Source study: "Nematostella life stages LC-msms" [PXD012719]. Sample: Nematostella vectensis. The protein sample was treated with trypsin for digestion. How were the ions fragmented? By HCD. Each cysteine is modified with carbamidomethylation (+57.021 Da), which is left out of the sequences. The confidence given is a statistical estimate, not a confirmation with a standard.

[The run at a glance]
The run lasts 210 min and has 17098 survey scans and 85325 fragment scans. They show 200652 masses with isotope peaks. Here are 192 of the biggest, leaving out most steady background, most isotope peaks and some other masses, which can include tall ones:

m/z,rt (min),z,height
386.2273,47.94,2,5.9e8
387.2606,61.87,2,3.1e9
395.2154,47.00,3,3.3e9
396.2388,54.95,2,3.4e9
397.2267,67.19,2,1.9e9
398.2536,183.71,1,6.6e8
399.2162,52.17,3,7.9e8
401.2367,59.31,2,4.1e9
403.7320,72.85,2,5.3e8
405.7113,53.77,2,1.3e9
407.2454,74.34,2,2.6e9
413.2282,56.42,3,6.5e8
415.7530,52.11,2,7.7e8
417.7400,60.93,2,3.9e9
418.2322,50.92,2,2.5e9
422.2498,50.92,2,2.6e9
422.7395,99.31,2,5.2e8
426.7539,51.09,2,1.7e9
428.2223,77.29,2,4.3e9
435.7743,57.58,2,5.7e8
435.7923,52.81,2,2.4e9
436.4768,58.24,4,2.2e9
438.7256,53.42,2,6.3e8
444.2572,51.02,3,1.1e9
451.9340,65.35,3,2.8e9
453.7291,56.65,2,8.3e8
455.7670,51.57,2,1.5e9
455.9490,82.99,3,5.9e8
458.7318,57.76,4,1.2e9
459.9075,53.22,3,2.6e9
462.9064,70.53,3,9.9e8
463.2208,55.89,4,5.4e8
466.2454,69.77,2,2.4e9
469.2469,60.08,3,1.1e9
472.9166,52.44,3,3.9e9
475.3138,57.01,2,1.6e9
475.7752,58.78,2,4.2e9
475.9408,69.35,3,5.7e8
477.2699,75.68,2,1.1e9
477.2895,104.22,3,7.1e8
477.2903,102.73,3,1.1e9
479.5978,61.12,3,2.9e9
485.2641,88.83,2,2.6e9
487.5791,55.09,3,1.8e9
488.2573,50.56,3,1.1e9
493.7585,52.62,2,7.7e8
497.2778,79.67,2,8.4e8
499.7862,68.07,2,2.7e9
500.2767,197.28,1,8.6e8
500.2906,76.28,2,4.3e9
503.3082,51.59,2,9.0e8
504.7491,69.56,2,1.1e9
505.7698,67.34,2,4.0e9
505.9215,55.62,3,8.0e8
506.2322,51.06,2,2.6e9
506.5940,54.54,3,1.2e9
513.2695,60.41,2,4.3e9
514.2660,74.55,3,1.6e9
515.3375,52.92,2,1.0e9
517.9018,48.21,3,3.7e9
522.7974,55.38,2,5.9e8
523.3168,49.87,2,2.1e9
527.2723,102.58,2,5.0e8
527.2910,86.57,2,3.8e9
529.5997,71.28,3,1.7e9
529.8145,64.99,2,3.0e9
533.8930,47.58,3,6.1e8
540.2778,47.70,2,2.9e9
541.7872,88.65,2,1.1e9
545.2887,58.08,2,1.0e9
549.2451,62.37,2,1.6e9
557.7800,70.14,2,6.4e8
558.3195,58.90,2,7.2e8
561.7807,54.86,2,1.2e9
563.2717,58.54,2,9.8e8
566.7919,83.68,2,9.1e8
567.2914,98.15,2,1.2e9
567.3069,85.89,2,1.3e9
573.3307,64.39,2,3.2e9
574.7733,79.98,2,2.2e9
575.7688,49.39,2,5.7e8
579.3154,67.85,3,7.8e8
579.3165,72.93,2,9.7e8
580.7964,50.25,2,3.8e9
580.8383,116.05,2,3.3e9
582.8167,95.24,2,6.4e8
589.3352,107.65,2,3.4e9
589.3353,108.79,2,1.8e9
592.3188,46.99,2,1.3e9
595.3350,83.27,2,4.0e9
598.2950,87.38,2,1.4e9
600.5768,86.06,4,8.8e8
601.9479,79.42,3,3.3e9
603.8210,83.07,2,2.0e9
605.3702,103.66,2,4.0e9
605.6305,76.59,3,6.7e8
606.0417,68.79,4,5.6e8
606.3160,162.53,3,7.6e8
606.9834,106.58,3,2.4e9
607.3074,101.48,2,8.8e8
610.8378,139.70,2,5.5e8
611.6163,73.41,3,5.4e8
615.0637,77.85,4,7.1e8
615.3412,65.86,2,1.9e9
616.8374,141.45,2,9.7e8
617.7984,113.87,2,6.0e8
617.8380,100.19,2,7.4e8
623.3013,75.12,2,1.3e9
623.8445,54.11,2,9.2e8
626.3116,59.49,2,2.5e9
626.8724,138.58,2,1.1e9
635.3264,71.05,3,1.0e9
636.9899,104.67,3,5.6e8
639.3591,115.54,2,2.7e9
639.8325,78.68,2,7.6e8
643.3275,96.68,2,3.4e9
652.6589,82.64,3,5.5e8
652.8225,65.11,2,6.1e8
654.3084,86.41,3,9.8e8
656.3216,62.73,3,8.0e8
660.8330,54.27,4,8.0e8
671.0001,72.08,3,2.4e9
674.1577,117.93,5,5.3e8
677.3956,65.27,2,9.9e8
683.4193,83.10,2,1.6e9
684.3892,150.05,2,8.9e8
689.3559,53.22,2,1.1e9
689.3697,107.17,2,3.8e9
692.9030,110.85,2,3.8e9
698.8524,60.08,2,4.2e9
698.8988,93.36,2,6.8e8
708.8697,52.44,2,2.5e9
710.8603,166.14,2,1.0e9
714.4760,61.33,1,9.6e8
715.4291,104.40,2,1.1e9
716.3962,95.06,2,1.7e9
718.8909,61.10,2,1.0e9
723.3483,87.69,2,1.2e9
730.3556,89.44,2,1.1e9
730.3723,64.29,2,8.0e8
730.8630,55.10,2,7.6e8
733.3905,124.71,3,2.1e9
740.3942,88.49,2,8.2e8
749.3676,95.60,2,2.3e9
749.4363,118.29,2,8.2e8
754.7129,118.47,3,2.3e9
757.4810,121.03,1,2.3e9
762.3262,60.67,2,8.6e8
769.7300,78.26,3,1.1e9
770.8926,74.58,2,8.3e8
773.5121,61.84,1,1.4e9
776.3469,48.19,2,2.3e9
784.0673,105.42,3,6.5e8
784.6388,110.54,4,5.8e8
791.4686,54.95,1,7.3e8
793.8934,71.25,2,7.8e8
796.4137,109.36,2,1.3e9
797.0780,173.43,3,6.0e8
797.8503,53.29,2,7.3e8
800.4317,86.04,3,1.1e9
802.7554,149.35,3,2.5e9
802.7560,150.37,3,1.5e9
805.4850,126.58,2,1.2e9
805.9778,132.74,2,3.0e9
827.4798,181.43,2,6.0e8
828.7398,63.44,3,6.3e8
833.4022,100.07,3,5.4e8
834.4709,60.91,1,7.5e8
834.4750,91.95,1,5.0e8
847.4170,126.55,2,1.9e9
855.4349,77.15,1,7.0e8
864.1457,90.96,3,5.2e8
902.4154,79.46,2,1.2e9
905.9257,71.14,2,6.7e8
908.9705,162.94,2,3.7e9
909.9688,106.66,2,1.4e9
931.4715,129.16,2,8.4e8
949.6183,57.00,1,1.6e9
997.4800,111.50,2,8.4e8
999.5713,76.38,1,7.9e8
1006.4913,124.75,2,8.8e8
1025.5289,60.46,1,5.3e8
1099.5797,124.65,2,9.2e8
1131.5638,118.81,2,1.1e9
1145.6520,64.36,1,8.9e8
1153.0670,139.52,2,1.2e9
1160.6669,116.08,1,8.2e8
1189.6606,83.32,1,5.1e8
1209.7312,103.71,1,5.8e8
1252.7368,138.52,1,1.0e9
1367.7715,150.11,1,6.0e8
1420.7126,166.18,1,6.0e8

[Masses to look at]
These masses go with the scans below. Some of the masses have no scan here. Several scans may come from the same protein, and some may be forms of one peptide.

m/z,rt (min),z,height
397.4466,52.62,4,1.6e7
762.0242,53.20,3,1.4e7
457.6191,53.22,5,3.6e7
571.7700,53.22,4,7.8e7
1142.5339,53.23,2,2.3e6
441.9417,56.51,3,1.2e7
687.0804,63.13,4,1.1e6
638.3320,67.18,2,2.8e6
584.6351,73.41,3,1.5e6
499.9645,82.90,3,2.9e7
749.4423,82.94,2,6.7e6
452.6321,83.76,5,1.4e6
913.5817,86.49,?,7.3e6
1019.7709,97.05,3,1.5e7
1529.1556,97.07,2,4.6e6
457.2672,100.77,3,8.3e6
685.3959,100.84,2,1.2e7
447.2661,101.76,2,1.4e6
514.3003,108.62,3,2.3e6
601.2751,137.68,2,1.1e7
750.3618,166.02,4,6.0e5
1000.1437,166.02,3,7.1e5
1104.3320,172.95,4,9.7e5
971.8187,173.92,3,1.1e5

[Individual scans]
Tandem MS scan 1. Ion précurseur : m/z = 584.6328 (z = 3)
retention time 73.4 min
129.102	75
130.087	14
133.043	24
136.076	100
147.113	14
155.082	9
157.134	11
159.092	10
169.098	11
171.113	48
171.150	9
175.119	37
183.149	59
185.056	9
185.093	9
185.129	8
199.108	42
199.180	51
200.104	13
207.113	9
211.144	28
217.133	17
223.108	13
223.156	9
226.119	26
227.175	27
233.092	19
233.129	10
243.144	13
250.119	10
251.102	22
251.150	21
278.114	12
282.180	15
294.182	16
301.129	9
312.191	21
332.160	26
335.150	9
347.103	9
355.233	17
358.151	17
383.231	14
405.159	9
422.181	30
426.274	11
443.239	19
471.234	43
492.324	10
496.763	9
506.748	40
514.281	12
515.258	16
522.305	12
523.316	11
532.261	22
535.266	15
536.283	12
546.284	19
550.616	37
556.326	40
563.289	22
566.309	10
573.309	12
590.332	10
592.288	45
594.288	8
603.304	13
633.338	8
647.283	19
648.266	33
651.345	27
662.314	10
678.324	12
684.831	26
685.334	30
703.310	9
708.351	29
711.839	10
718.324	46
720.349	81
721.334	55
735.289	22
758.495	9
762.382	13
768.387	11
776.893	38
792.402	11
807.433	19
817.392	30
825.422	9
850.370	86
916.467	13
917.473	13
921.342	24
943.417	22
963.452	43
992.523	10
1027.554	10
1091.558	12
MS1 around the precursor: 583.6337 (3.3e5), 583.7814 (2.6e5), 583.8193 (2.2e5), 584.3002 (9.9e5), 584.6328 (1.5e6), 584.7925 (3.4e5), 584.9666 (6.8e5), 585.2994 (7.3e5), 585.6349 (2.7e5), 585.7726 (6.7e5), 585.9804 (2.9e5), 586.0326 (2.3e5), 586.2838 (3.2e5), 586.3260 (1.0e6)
Leading candidate: TPLAYNKIEEGLSCR picked at isotope +1 (prob. 99%)
Protein: FAM124 domain-containing protein (NEMVEDRAFT_v1g244535, A7SDN5)
Marked peaks: 175.119 y1, 335.150 y2, 422.181 y3, 535.266 y4, 592.288 y5, 721.334 y6, 850.370 y7, 963.452 y8, 1091.558 y9, 603.304 y10++, 684.831 y11++, 720.349 y12++, 776.893 y13++, 825.422 y14++, 550.616 y14+++, 199.108 b2, 312.191 b3, 383.231 b4, 546.284 b5, 405.159 y3-NH3, 703.310 y6-H2O, 594.288 y10-H2O++, 711.839 y12-NH3++, 768.387 y13-NH3++, 294.182 b3-H2O, 171.113 a2, 355.233 a4, 282.180 int. PLA, 133.043 Imm-C(cam), 136.076 Imm-Y, 685.334 y11++ isotope

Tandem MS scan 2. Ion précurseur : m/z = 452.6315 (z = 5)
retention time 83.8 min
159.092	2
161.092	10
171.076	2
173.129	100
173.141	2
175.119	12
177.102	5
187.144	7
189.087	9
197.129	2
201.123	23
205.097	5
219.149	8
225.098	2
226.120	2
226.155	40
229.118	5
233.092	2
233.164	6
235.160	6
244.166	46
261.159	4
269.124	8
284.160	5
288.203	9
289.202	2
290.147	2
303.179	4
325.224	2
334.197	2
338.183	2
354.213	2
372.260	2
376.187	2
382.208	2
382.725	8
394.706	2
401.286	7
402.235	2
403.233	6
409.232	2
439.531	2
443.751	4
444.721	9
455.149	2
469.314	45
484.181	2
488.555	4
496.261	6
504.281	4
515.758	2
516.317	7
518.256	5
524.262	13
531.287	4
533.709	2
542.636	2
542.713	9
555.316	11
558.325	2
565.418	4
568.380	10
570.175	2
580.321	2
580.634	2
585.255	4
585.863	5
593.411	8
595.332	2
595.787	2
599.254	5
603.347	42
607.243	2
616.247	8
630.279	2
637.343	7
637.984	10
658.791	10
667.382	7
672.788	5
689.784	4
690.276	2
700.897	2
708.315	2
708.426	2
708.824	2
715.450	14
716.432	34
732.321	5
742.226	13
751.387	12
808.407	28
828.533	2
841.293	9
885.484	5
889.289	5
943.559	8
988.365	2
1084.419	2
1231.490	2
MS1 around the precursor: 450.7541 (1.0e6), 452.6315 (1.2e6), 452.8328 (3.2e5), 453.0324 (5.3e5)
Leading candidate: SLFGDDSHDDVKDIFVPKPK (prob. 99%)
Protein: FK506-binding protein 15-like domain-containing protein (NEMVEDRAFT_v1g245849, A7SKD8)
Marked peaks: 244.166 y2, 372.260 y3, 469.314 y4, 235.160 y4++, 568.380 y5, 715.450 y6, 828.533 y7, 943.559 y8, 585.863 y10++, 700.897 y12++, 580.634 y15+++, 637.984 y17+++, 201.123 b2, 658.791 b12++, 439.531 b12+++, 226.155 y2-H2O, 173.129 a2, 325.224 int. VPK, 376.187 int. DIF, 455.149 int. DDSH, 504.281 int. KDIF

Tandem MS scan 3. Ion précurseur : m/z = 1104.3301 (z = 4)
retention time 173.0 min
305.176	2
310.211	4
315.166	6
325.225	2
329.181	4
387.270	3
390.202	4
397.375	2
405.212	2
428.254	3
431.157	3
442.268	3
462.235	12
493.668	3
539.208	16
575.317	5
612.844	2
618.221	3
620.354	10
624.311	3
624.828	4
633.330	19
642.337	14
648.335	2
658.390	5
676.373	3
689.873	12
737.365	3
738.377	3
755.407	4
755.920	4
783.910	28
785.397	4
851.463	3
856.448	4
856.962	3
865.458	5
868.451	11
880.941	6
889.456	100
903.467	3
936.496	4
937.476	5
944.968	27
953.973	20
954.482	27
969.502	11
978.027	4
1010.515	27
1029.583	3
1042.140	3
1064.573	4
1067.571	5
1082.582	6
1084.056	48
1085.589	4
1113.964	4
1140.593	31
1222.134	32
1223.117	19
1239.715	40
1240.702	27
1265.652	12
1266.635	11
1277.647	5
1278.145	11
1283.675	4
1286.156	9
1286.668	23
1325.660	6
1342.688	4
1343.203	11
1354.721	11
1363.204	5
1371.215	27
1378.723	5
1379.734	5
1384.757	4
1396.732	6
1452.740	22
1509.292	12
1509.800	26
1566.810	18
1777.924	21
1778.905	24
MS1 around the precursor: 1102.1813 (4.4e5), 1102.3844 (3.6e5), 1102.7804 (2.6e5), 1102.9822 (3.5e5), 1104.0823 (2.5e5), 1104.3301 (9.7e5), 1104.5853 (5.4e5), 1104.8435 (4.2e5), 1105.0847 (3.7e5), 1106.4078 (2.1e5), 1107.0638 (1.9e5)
Leading candidate: EDWKPVLTINSIIYGLQYLFLEPNPDDPLNKEAAEVLR picked at isotope +1 (prob. 99%)
Protein: E2 NEDD8-conjugating enzyme (NEMVEDRAFT_v1g171977, A7SLW2)
Marked peaks: 387.270 y3, 658.390 y6, 1029.583 y9, 1239.715 y11, 620.354 y11++, 1354.721 y12, 1566.810 y14, 783.910 y14++, 1777.924 y16, 889.456 y16++, 953.973 y17++, 1010.515 y18++, 1084.056 y19++, 1140.593 y20++, 1222.134 y21++, 1286.156 y22++, 1342.688 y23++, 1371.215 y24++, 1452.740 y25++, 1509.292 y26++, 431.157 b3, 868.451 b7, 969.502 b8, 1082.582 b9, 1283.675 b11, 642.337 b11++, 1396.732 b12, 755.407 b13++, 865.458 b15++, 1067.571 b18++, 880.941 y16-NH3++, 944.968 y17-H2O++, 1277.647 y22-NH3++, 737.365 b6-H2O, 1064.573 b9-H2O, 1265.652 b11-H2O, 1266.635 b11-NH3, 633.330 b11-H2O++, 1378.723 b12-H2O, 1379.734 b12-NH3, 689.873 b12-H2O++, 856.448 b15-H2O++, 856.962 b15-NH3++, 310.211 int. PVL, 315.166 int. INS, 325.225 int. KPV, 329.181 int. TIN, 390.202 int. FLE, 405.212 int. LQY, 442.268 int. LTIN, 462.235 int. YGLQ, 539.208 int. PNPDD, 954.482 y17++ isotope, 1278.145 y22-NH3++ isotope, 1286.668 y22++ isotope, 1509.800 y26++ isotope

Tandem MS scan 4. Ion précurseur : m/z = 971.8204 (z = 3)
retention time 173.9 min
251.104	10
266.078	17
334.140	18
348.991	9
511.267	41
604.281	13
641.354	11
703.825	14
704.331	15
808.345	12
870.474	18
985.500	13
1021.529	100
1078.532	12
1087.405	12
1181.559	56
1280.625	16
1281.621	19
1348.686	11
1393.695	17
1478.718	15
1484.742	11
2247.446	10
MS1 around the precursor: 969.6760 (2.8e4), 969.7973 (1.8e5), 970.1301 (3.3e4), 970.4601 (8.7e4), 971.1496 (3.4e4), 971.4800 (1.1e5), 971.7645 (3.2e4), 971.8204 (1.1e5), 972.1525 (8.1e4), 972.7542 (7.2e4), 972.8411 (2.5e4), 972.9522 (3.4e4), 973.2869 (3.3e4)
Leading candidate: ANWCYINATLQALLVCPPFFNLMR picked at isotope +1 (prob. 60%)
Protein: Ubiquitin carboxyl-terminal hydrolase (NEMVEDRAFT_v1g207805, A7S704), if the peptide is right
Marked peaks: 1021.529 y8, 511.267 y8++, 1181.559 y9, 1280.625 y10, 808.345 b6, 1281.621 y10 isotope

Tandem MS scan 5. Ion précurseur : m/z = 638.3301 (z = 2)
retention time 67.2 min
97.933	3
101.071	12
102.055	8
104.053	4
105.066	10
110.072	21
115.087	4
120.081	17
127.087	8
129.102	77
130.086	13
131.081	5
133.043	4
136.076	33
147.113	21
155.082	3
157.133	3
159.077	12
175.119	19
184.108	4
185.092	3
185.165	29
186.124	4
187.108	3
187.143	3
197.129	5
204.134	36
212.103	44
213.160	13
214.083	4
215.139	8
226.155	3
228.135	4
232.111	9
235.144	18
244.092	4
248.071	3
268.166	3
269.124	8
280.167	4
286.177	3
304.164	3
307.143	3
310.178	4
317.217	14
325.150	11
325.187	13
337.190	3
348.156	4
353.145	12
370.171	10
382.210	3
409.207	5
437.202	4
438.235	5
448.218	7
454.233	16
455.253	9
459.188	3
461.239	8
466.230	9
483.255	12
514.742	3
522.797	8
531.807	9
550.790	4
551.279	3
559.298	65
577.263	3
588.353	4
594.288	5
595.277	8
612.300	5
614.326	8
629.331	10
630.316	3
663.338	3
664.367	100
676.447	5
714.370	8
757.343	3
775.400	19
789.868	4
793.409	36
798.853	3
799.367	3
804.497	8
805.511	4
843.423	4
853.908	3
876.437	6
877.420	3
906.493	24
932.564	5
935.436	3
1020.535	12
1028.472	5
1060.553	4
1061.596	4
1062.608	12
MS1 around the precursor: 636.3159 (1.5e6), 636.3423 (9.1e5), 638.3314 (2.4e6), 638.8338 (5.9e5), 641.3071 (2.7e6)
Leading candidate: TGPNLEPSYIGK (prob. 99%)
Protein: Ubiquitin carboxyl-terminal hydrolase (NEMVEDRAFT_v1g207805, A7S704)
Marked peaks: 147.113 y1, 204.134 y2, 317.217 y3, 664.367 y6, 793.409 y7, 906.493 y8, 1020.535 y9, 559.298 y10++, 159.077 b2, 370.171 b4, 483.255 b5, 612.300 b6, 129.102 y1-H2O, 130.086 y1-NH3, 186.124 y2-H2O, 187.108 y2-NH3, 775.400 y7-H2O, 550.790 y10-NH3++, 353.145 b4-NH3, 466.230 b5-NH3, 594.288 b6-H2O, 595.277 b6-NH3, 131.081 a2, 228.135 a3, 629.331 precursor-H2O++, 127.087 int. GP-CO, 155.082 int. GP, 184.108 int. PN-CO, 185.092 int. PS, 212.103 int. PN, 269.124 int. GPN, 325.187 int. PNL, 348.156 int. PSY, 382.210 int. GPNL, 454.233 int. PNLE, 461.239 int. PSYI, 551.279 int. PNLEP, 102.055 Imm-E, 136.076 Imm-Y

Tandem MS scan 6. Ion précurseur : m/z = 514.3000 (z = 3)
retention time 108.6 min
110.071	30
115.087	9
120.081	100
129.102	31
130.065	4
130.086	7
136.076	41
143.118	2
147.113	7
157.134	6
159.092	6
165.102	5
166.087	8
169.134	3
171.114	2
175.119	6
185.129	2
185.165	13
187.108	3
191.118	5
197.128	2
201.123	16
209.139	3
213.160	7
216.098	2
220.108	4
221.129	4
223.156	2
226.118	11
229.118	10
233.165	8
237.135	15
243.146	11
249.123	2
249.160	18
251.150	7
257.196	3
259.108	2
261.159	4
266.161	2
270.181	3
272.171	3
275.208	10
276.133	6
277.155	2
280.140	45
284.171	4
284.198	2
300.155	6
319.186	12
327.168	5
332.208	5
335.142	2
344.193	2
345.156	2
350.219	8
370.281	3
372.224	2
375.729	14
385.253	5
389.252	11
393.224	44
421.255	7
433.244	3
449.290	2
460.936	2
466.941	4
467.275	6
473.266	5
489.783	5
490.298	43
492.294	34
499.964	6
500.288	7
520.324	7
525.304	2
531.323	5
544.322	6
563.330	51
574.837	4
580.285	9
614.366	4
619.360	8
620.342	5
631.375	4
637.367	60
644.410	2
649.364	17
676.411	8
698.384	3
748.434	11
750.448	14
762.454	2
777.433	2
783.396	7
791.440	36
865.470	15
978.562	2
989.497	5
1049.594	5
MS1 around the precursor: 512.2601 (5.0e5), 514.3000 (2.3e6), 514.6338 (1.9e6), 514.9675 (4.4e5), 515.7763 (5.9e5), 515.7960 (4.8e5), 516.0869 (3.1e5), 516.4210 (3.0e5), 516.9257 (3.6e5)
Leading candidate: [Carbamyl]-VHLVALDIFTNKK (prob. 90%)
Protein: Eukaryotic translation initiation factor 5A (NEMVEDRAFT_v1g176002, A7T0N1)
Marked peaks: 147.113 y1, 275.208 y2, 389.252 y3, 490.298 y4, 637.367 y5, 319.186 y5++, 750.448 y6, 375.729 y6++, 865.470 y7, 433.244 y7++, 978.562 y8, 489.783 y8++, 1049.594 y9, 525.304 y9++, 574.837 y10++, 631.375 y11++, 421.255 y11+++, 466.941 y12+++, 280.140 b2, 393.224 b3, 492.294 b4, 563.330 b5, 676.411 b6, 791.440 b7, 129.102 y1-H2O, 130.086 y1-NH3, 257.196 y2-H2O, 372.224 y3-NH3, 473.266 y4-NH3, 619.360 y5-H2O, 620.342 y5-NH3, 115.087 a1, 143.118 int. VA-CO, 157.134 int. AL-CO, 171.114 int. VA, 185.129 int. AL, 185.165 int. LV-CO, 201.123 int. LD-CO, 213.160 int. LV, 216.098 int. TN, 221.129 int. FT-CO, 223.156 int. HL-CO, 229.118 int. LD, 233.165 int. IF-CO, 243.146 int. NK, 249.123 int. FT, 251.150 int. HL, 261.159 int. IF, 284.198 int. LVA, 300.155 int. ALD, 344.193 int. TNK, 350.219 int. HLV, 110.071 Imm-H, 120.081 Imm-F, 467.275 y12+++ isotope

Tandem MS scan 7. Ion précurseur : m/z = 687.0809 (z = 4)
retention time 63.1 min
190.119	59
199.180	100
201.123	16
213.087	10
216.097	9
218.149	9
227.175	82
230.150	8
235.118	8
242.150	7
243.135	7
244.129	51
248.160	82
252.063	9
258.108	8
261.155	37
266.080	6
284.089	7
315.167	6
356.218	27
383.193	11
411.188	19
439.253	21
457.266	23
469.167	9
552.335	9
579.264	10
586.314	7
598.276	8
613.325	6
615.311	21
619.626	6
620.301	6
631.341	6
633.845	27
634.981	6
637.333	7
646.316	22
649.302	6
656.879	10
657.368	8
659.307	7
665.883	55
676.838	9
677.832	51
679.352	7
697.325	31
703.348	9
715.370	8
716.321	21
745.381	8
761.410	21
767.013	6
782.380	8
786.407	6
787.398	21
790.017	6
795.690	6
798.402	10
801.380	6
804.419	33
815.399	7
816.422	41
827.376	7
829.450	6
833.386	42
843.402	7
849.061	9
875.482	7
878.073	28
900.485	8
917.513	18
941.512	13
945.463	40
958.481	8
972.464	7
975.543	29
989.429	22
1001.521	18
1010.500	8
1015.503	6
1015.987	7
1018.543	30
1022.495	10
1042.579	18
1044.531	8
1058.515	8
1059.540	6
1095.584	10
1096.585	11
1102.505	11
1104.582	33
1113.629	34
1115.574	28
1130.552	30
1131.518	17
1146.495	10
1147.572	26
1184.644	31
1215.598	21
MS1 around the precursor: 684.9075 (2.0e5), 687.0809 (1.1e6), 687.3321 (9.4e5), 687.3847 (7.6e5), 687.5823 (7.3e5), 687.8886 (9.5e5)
Leading candidate: ISSGGHYTADILHPTHGWVHTDDTK (prob. 99%)
Protein: Ubiquitin carboxyl-terminal hydrolase (NEMVEDRAFT_v1g207805, A7S704)
Marked peaks: 248.160 y2, 579.264 y5, 716.321 y6, 815.399 y7, 598.276 y10++, 697.325 y12++, 1022.495 y18++, 849.061 y23+++, 878.073 y24+++, 201.123 b2, 989.429 b10, 1102.505 b11, 1215.598 b12, 676.838 b13++, 1015.503 b19++, 833.386 b23+++, 230.150 y2-H2O

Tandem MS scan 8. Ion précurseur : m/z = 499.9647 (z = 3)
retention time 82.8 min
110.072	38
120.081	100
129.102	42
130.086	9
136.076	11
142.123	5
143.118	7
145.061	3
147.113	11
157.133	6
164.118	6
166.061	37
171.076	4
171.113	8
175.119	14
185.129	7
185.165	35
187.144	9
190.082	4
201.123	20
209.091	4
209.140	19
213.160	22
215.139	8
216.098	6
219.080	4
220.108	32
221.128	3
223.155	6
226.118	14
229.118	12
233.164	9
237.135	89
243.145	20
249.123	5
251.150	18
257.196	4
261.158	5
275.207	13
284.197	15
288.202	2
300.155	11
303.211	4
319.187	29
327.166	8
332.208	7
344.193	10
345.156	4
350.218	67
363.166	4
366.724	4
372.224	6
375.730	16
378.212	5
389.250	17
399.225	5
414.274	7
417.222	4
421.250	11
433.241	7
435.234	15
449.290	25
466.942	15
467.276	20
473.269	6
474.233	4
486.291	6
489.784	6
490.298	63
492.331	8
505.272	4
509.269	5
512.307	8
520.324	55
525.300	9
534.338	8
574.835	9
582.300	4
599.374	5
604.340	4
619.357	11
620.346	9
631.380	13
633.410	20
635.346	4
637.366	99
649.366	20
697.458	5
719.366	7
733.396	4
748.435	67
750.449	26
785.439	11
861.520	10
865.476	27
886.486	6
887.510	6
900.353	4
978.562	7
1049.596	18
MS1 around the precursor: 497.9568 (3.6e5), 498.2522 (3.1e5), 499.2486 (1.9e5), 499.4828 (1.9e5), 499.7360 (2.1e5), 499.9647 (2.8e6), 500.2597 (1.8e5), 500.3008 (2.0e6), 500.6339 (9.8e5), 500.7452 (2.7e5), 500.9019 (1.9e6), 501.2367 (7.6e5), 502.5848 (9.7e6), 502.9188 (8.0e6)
Relative to scan 6, this peptide measures about 43.01 Da lighter. Recurring here: that scan's y7++, y8, y8++, y9, y9++, y10++, y11++ and y12+++. Shifted by that mass: that scan's b2 to 237.135, b3 to 350.218, b4 to 449.290, b5 to 520.324, b6 to 633.410.
Leading candidate: VHLVALDIFTNKK (prob. 99%)
Protein: Eukaryotic translation initiation factor 5A (NEMVEDRAFT_v1g176002, A7T0N1)
Marked peaks: 147.113 y1, 275.207 y2, 389.250 y3, 490.298 y4, 637.366 y5, 319.187 y5++, 750.449 y6, 375.730 y6++, 865.476 y7, 433.241 y7++, 978.562 y8, 489.784 y8++, 1049.596 y9, 525.300 y9++, 574.835 y10++, 631.380 y11++, 466.942 y12+++, 237.135 b2, 350.218 b3, 449.290 b4, 520.324 b5, 633.410 b6, 748.435 b7, 861.520 b8, 129.102 y1-H2O, 130.086 y1-NH3, 257.196 y2-H2O, 372.224 y3-NH3, 473.269 y4-NH3, 619.357 y5-H2O, 620.346 y5-NH3, 366.724 y6-H2O++, 332.208 b3-H2O, 209.140 a2, 492.331 a5, 143.118 int. VA-CO, 157.133 int. AL-CO, 171.113 int. VA, 185.129 int. AL, 185.165 int. LV-CO, 201.123 int. LD-CO, 213.160 int. LV, 216.098 int. TN, 221.128 int. FT-CO, 223.155 int. HL-CO, 229.118 int. LD, 233.164 int. IF-CO, 243.145 int. NK, 249.123 int. FT, 251.150 int. HL, 261.158 int. IF, 284.197 int. LVA, 300.155 int. ALD, 344.193 int. TNK, 345.156 int. FTN-H2O, 363.166 int. FTN, 399.225 int. VALD, 110.072 Imm-H, 120.081 Imm-F, 467.276 y12+++ isotope

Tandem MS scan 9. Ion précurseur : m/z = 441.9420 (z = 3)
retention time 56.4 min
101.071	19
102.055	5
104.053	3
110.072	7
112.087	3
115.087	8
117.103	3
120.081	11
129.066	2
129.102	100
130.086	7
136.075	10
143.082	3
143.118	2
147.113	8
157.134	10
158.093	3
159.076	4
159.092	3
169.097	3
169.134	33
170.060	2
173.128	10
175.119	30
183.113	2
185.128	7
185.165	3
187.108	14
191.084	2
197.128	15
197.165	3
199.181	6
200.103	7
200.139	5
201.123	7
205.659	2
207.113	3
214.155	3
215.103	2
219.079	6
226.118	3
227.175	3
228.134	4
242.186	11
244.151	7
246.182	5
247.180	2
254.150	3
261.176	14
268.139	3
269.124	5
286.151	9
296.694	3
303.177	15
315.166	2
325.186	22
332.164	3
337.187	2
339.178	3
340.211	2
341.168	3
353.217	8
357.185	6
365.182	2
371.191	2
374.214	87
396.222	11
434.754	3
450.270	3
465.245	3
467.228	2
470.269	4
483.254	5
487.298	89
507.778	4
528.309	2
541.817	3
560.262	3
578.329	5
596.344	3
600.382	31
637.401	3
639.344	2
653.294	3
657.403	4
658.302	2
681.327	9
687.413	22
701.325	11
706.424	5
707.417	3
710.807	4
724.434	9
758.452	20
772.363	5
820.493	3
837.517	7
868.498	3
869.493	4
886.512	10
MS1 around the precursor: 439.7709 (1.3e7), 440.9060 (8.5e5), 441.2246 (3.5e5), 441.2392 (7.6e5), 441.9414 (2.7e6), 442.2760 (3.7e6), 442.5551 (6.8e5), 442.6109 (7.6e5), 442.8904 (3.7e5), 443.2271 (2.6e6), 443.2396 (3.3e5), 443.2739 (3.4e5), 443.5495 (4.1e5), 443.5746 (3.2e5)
Leading candidate: no peptide assigned

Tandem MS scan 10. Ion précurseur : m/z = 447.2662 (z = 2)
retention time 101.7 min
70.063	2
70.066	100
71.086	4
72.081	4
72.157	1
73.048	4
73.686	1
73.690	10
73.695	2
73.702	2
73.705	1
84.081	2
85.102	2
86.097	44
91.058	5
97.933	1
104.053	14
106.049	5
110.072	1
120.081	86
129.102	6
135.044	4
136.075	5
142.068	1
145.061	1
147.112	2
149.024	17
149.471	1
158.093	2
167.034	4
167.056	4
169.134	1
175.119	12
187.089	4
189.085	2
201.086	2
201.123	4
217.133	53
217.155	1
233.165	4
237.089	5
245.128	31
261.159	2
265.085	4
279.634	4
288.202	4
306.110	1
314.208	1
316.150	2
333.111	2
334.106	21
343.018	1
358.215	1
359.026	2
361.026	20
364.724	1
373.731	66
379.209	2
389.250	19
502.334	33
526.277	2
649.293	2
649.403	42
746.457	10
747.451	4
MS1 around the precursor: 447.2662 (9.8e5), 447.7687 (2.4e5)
Leading candidate: FPFLTIR (prob. 99%)
Protein: FAM124 domain-containing protein (NEMVEDRAFT_v1g244535, A7SDN5)
Marked peaks: 175.119 y1, 288.202 y2, 389.250 y3, 502.334 y4, 649.403 y5, 746.457 y6, 373.731 y6++, 245.128 b2, 158.093 y1-NH3, 364.724 y6-H2O++, 217.133 a2, 233.165 int. FL-CO, 261.159 int. FL, 358.215 int. PFL, 70.066 Imm-P, 86.097 Imm-L/I, 120.081 Imm-F

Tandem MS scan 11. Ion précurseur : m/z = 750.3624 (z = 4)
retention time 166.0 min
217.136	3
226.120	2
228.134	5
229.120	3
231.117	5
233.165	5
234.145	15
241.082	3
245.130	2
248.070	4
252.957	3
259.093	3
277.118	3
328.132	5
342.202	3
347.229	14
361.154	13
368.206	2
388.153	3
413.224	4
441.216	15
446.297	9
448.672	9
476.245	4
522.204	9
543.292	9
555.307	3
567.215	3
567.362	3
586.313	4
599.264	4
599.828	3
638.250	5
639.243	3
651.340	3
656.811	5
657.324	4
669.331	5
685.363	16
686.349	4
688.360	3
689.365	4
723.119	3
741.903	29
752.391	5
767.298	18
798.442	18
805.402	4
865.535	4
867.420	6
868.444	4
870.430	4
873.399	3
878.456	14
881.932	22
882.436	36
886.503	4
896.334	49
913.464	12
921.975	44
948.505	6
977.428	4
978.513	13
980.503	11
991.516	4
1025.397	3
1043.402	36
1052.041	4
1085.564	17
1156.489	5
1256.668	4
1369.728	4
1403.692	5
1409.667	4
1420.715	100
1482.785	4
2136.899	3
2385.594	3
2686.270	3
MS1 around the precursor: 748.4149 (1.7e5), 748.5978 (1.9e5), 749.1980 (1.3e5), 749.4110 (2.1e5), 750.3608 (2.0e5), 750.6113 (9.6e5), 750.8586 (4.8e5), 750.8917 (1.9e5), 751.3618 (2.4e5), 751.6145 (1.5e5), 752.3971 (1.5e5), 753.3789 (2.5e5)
Leading candidate: GHQEDAEEFLSCLLNGIHEEMIVLSK (prob. 99%)
Protein: Ubiquitin carboxyl-terminal hydrolase (NEMVEDRAFT_v1g207805, A7S704)
Marked peaks: 234.145 y2, 347.229 y3, 446.297 y4, 948.505 y8, 1085.564 y9, 543.292 y9++, 599.828 y10++, 1369.728 y12, 685.363 y12++, 1482.785 y13, 741.903 y13++, 798.442 y14++, 878.456 y15++, 921.975 y16++, 978.513 y17++, 1052.041 y18++, 567.215 b5, 638.250 b6, 767.298 b7, 896.334 b8, 448.672 b8++, 1043.402 b9, 522.204 b9++, 1156.489 b10, 913.464 y16-NH3++, 1025.397 b9-H2O, 217.136 int. MI-CO, 228.134 int. LN, 241.082 int. EE-H2O, 245.130 int. MI, 248.070 int. SC, 259.093 int. EE, 277.118 int. EF, 361.154 int. LSC

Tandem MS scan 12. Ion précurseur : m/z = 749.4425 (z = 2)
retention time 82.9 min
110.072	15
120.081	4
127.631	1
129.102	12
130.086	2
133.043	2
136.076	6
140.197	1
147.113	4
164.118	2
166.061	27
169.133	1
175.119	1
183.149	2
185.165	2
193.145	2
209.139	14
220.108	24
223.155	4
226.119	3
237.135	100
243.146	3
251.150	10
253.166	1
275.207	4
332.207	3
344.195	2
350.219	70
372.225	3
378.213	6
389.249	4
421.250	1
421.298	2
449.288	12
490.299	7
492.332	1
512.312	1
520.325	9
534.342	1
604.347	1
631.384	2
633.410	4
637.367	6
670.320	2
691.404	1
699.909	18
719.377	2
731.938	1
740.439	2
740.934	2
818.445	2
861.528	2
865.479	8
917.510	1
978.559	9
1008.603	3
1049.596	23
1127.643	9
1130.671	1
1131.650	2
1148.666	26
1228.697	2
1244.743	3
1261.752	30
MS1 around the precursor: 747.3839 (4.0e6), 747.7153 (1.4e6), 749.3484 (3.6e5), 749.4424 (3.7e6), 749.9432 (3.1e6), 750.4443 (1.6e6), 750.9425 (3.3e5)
The same neutral mass as scan 8, in a different charge state and at about the same time. Recurring here: scan 8's y2, y3, y4, y5, y7, y8, y9 and y11++.
Leading candidate: VHLVALDIFTNKK (prob. 99%)
Protein: Eukaryotic translation initiation factor 5A (NEMVEDRAFT_v1g176002, A7T0N1)
Marked peaks: 147.113 y1, 275.207 y2, 389.249 y3, 490.299 y4, 637.367 y5, 865.479 y7, 978.559 y8, 1049.596 y9, 1148.666 y10, 1261.752 y11, 631.384 y11++, 699.909 y12++, 237.135 b2, 350.219 b3, 449.288 b4, 520.325 b5, 633.410 b6, 861.528 b8, 129.102 y1-H2O, 130.086 y1-NH3, 372.225 y3-NH3, 1131.650 y10-NH3, 332.207 b3-H2O, 209.139 a2, 492.332 a5, 740.439 precursor-H2O++, 740.934 precursor-NH3++, 223.155 int. HL-CO, 243.146 int. NK, 251.150 int. HL, 344.195 int. TNK, 110.072 Imm-H, 120.081 Imm-F

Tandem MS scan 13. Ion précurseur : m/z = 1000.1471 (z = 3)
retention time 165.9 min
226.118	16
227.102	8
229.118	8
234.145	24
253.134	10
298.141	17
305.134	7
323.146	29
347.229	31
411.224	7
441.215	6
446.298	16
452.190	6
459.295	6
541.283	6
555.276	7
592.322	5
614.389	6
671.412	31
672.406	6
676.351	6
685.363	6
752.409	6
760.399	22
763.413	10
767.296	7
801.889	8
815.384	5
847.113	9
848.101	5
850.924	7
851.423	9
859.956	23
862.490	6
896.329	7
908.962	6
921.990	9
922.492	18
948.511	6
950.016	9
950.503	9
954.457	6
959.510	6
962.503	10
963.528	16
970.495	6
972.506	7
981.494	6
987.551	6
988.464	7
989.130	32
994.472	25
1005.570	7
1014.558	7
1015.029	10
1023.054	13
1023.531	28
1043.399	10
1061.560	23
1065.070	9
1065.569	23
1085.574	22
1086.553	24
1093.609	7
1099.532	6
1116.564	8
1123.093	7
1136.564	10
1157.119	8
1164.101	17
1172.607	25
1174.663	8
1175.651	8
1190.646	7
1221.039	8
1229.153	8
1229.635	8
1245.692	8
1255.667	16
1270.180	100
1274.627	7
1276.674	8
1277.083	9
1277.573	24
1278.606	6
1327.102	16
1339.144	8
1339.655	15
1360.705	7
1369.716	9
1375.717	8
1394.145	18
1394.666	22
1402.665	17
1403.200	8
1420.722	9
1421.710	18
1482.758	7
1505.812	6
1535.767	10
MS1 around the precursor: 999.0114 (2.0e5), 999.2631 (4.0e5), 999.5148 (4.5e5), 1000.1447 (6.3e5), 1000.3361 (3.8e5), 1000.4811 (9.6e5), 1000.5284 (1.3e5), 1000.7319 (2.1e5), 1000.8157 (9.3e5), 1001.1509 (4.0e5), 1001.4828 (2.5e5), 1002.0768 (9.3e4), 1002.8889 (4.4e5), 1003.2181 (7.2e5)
Same neutral mass as scan 11, in a different charge state and at about the same time. Recurring here: that scan's y2, y3, y4, y8, y9, y12, y12++ and y16++.
Leading candidate: GHQEDAEEFLSCLLNGIHEEMIVLSK (prob. 99%)
Protein: Ubiquitin carboxyl-terminal hydrolase (NEMVEDRAFT_v1g207805, A7S704)
Marked peaks: 234.145 y2, 347.229 y3, 446.298 y4, 948.511 y8, 1085.574 y9, 1255.667 y11, 1369.716 y12, 685.363 y12++, 921.990 y16++, 1116.564 y19++, 1402.665 y24++, 323.146 b3, 452.190 b4, 767.296 b7, 896.329 b8, 1043.399 b9, 1277.083 b22++, 672.406 y6-H2O, 676.351 y12-H2O++, 1394.145 y24-NH3++, 305.134 b3-H2O, 994.472 precursor-NH3+++, 922.492 y16++ isotope

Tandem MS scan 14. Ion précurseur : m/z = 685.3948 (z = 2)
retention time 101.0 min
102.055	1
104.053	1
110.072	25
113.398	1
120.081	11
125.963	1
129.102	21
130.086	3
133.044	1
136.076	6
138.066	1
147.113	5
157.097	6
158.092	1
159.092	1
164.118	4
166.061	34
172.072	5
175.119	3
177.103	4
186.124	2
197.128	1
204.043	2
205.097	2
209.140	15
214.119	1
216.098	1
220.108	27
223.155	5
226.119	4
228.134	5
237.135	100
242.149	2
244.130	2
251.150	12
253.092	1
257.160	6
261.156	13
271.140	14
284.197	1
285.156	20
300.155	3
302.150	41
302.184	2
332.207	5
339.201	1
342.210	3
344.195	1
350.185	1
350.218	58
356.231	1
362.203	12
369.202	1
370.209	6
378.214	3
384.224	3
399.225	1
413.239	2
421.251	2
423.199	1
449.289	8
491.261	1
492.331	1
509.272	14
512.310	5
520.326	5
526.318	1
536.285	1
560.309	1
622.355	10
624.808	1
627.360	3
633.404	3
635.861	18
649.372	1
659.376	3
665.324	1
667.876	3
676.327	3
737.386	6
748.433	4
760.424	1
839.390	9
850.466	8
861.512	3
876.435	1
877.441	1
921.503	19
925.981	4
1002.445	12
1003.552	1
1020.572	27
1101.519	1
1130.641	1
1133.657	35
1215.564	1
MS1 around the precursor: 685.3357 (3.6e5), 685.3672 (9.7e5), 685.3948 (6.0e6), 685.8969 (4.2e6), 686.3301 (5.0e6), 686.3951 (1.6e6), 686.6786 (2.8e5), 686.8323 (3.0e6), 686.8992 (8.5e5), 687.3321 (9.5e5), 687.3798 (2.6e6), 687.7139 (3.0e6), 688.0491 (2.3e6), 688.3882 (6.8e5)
Compared with scan 12, the neutral mass is about 128.10 Da lighter. Shared peaks include that scan's b2, b3, b4, b5, b6, b8 and y1. Moved by the same mass: that scan's y3 to 261.156 (y2 here), y4 to 362.203 (y3 here), y5 to 509.272 (y4 here), y7 to 737.386 (y6 here), y8 to 850.466 (y7 here).
Leading candidate: VHLVALDIFTNK (prob. 99%)
Protein: Eukaryotic translation initiation factor 5A (NEMVEDRAFT_v1g176002, A7T0N1)
Marked peaks: 147.113 y1, 261.156 y2, 362.203 y3, 509.272 y4, 622.355 y5, 737.386 y6, 850.466 y7, 921.503 y8, 1020.572 y9, 1133.657 y10, 635.861 y11++, 237.135 b2, 350.218 b3, 449.289 b4, 520.326 b5, 633.404 b6, 748.433 b7, 861.512 b8, 129.102 y1-H2O, 130.086 y1-NH3, 244.130 y2-NH3, 344.195 y3-H2O, 491.261 y4-H2O, 1003.552 y9-NH3, 332.207 b3-H2O, 209.140 a2, 492.331 a5, 216.098 int. TN, 223.155 int. HL-CO, 251.150 int. HL, 284.197 int. LVA, 300.155 int. ALD, 399.225 int. VALD, 413.239 int. ALDI, 110.072 Imm-H, 120.081 Imm-F

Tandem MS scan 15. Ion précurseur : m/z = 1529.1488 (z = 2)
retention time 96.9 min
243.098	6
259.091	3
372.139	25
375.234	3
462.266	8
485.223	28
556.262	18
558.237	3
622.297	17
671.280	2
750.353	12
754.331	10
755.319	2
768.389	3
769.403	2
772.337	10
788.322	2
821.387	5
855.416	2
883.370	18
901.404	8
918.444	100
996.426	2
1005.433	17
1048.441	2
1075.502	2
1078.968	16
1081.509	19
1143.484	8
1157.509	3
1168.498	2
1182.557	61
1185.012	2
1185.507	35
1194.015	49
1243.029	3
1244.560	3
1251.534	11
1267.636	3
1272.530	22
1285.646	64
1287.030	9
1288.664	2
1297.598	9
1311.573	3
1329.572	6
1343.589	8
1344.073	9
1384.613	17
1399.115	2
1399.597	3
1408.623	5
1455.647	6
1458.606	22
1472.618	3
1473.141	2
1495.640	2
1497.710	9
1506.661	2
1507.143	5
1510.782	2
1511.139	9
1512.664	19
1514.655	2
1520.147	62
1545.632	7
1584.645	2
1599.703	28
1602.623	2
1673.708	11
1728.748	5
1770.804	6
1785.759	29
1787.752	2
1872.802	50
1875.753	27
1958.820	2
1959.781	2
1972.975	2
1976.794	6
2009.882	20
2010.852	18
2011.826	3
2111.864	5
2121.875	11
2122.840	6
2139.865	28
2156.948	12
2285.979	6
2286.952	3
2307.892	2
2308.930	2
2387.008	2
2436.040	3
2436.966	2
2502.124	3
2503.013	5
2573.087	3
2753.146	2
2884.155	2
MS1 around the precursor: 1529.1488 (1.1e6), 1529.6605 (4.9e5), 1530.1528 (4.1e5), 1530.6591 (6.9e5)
Leading candidate: [Acetyl]-AEELADTEFHSGESGASDTYPAQCSSLR (prob. 99%)
Protein: Eukaryotic translation initiation factor 5A (NEMVEDRAFT_v1g176002, A7T0N1)
Marked peaks: 375.234 y3, 462.266 y4, 622.297 y5, 750.353 y6, 821.387 y7, 918.444 y8, 1081.509 y9, 1182.557 y10, 1297.598 y11, 1384.613 y12, 1455.647 y13, 1512.664 y14, 1599.703 y15, 1728.748 y16, 1785.759 y17, 1872.802 y18, 2009.882 y19, 1005.433 y19++, 2156.948 y20, 1078.968 y20++, 2285.979 y21, 1143.484 y21++, 2387.008 y22, 1194.015 y22++, 1251.534 y23++, 2573.087 y24, 1287.030 y24++, 1343.589 y25++, 1472.618 y27++, 243.098 b2, 372.139 b3, 485.223 b4, 556.262 b5, 671.280 b6, 772.337 b7, 1048.441 b9, 1185.507 b10, 1272.530 b11, 1329.572 b12, 1458.606 b13, 1545.632 b14, 1673.708 b16, 1875.753 b18, 1976.794 b19, 2139.865 b20, 1495.640 y14-NH3, 996.426 y19-H2O++, 1185.012 y22-H2O++, 1399.115 y26-H2O++, 1399.597 y26-NH3++, 754.331 b7-H2O, 883.370 b8-H2O, 1584.645 b15-H2O, 2121.875 b20-H2O, 1157.509 a10, 2111.864 a20, 1520.147 precursor-H2O++, 259.091 int. EE

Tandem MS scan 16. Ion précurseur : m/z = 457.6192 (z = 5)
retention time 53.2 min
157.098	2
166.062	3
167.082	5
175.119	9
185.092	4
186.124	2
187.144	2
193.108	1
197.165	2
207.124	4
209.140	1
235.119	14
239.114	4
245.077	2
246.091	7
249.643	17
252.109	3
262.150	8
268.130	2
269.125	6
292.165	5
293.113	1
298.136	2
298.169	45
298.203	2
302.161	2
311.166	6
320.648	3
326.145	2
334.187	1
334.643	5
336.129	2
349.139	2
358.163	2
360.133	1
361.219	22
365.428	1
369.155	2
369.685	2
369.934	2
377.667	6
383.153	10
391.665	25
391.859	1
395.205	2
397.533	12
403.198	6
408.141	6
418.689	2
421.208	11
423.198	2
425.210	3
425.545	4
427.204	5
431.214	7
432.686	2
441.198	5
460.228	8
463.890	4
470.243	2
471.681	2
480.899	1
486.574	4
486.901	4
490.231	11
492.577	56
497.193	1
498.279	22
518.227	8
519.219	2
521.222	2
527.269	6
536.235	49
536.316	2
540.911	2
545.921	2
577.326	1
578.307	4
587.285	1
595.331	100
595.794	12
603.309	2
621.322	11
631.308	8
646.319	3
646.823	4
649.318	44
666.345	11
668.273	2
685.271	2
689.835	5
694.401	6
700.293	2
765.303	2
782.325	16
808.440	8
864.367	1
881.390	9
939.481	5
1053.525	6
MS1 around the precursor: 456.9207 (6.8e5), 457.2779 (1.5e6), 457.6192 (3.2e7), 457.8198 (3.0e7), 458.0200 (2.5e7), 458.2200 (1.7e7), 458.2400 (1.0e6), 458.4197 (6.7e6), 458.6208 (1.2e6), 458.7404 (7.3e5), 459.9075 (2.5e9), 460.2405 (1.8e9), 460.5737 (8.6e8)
Leading candidate: KYEDICPSTHNMNVPHVSR (prob. 99%)
Protein: Eukaryotic translation initiation factor 5A (NEMVEDRAFT_v1g176002, A7T0N1)
Marked peaks: 175.119 y1, 262.150 y2, 361.219 y3, 498.279 y4, 249.643 y4++, 595.331 y5, 298.169 y5++, 694.401 y6, 808.440 y7, 939.481 y8, 470.243 y8++, 1053.525 y9, 527.269 y9++, 595.794 y10++, 397.533 y10+++, 646.319 y11++, 431.214 y11+++, 689.835 y12++, 460.228 y12+++, 492.577 y13+++, 545.921 y14+++, 292.165 b2, 421.208 b3, 536.235 b4, 649.318 b5, 577.326 y5-H2O, 578.307 y5-NH3, 587.285 y10-NH3++, 403.198 b3-H2O, 518.227 b4-H2O, 631.308 b5-H2O, 621.322 a5, 157.098 int. PS-CO, 167.082 int. PS-H2O, 185.092 int. PS, 207.124 int. PH-CO, 235.119 int. PH, 239.114 int. TH, 245.077 int. ED, 246.091 int. NM, 252.109 int. HN, 293.113 int. YE, 326.145 int. STH, 334.187 int. VPH, 358.163 int. EDI, 360.133 int. NMN, 408.141 int. YED, 423.198 int. PSTH, 497.193 int. HNMN, 521.222 int. YEDI, 646.823 y11++ isotope

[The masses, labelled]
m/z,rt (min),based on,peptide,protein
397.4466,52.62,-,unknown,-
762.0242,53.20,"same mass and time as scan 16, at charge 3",KYEDICPSTHNMNVPHVSR,Eukaryotic translation initiation factor 5A (A7T0N1)
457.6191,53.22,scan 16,KYEDICPSTHNMNVPHVSR,Eukaryotic translation initiation factor 5A (A7T0N1)
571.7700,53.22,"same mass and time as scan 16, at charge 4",KYEDICPSTHNMNVPHVSR,Eukaryotic translation initiation factor 5A (A7T0N1)
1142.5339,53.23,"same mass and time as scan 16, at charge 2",KYEDICPSTHNMNVPHVSR,Eukaryotic translation initiation factor 5A (A7T0N1)
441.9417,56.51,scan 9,unknown,-
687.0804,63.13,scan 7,ISSGGHYTADILHPTHGWVHTDDTK,Ubiquitin carboxyl-terminal hydrolase (A7S704)
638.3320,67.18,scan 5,TGPNLEPSYIGK,Ubiquitin carboxyl-terminal hydrolase (A7S704)
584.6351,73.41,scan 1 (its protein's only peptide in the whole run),TPLAYNKIEEGLSCR picked at isotope +1,FAM124 domain-containing protein (A7SDN5) (rests on one peptide)
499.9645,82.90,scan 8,VHLVALDIFTNKK,Eukaryotic translation initiation factor 5A (A7T0N1)
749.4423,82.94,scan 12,VHLVALDIFTNKK,Eukaryotic translation initiation factor 5A (A7T0N1)
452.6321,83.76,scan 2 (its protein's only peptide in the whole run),SLFGDDSHDDVKDIFVPKPK,FK506-binding protein 15-like domain-containing protein (A7SKD8) (rests on one peptide)
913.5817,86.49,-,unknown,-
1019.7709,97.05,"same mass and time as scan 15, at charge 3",[Acetyl]-AEELADTEFHSGESGASDTYPAQCSSLR,Eukaryotic translation initiation factor 5A (A7T0N1)
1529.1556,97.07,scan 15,[Acetyl]-AEELADTEFHSGESGASDTYPAQCSSLR,Eukaryotic translation initiation factor 5A (A7T0N1)
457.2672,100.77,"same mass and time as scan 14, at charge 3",VHLVALDIFTNK,Eukaryotic translation initiation factor 5A (A7T0N1)
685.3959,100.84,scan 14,VHLVALDIFTNK,Eukaryotic translation initiation factor 5A (A7T0N1)
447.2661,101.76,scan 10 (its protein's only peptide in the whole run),FPFLTIR,FAM124 domain-containing protein (A7SDN5) (rests on one peptide)
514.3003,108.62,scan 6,[Carbamyl]-VHLVALDIFTNKK,Eukaryotic translation initiation factor 5A (A7T0N1)
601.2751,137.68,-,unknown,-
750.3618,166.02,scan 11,GHQEDAEEFLSCLLNGIHEEMIVLSK,Ubiquitin carboxyl-terminal hydrolase (A7S704)
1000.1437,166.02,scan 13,GHQEDAEEFLSCLLNGIHEEMIVLSK,Ubiquitin carboxyl-terminal hydrolase (A7S704)
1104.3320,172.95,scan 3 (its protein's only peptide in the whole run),EDWKPVLTINSIIYGLQYLFLEPNPDDPLNKEAAEVLR picked at isotope +1,E2 NEDD8-conjugating enzyme (A7SLW2) (rests on one peptide)
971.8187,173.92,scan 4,ANWCYINATLQALLVCPPFFNLMR picked at isotope +1 (uncertain),"Ubiquitin carboxyl-terminal hydrolase (A7S704), if the peptide is right"

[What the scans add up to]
- Scans 1 and 10: 2 peptides of FAM124 domain-containing protein (NEMVEDRAFT_v1g244535, A7SDN5). These scans cover residues 267-273 and 397-411 of its 482 residues.
- Scans 5, 7, 11 and 13: 3 peptides of Ubiquitin carboxyl-terminal hydrolase (NEMVEDRAFT_v1g207805, A7S704). These scans cover residues 105-116, 129-154 and 357-381 of its 412 residues. Scan 4 may belong here too.
- Scans 6, 8, 12, 14, 15 and 16: 4 peptides of Eukaryotic translation initiation factor 5A (NEMVEDRAFT_v1g176002, A7T0N1). These scans cover residues 2-29 and 59-89 of its 160 residues.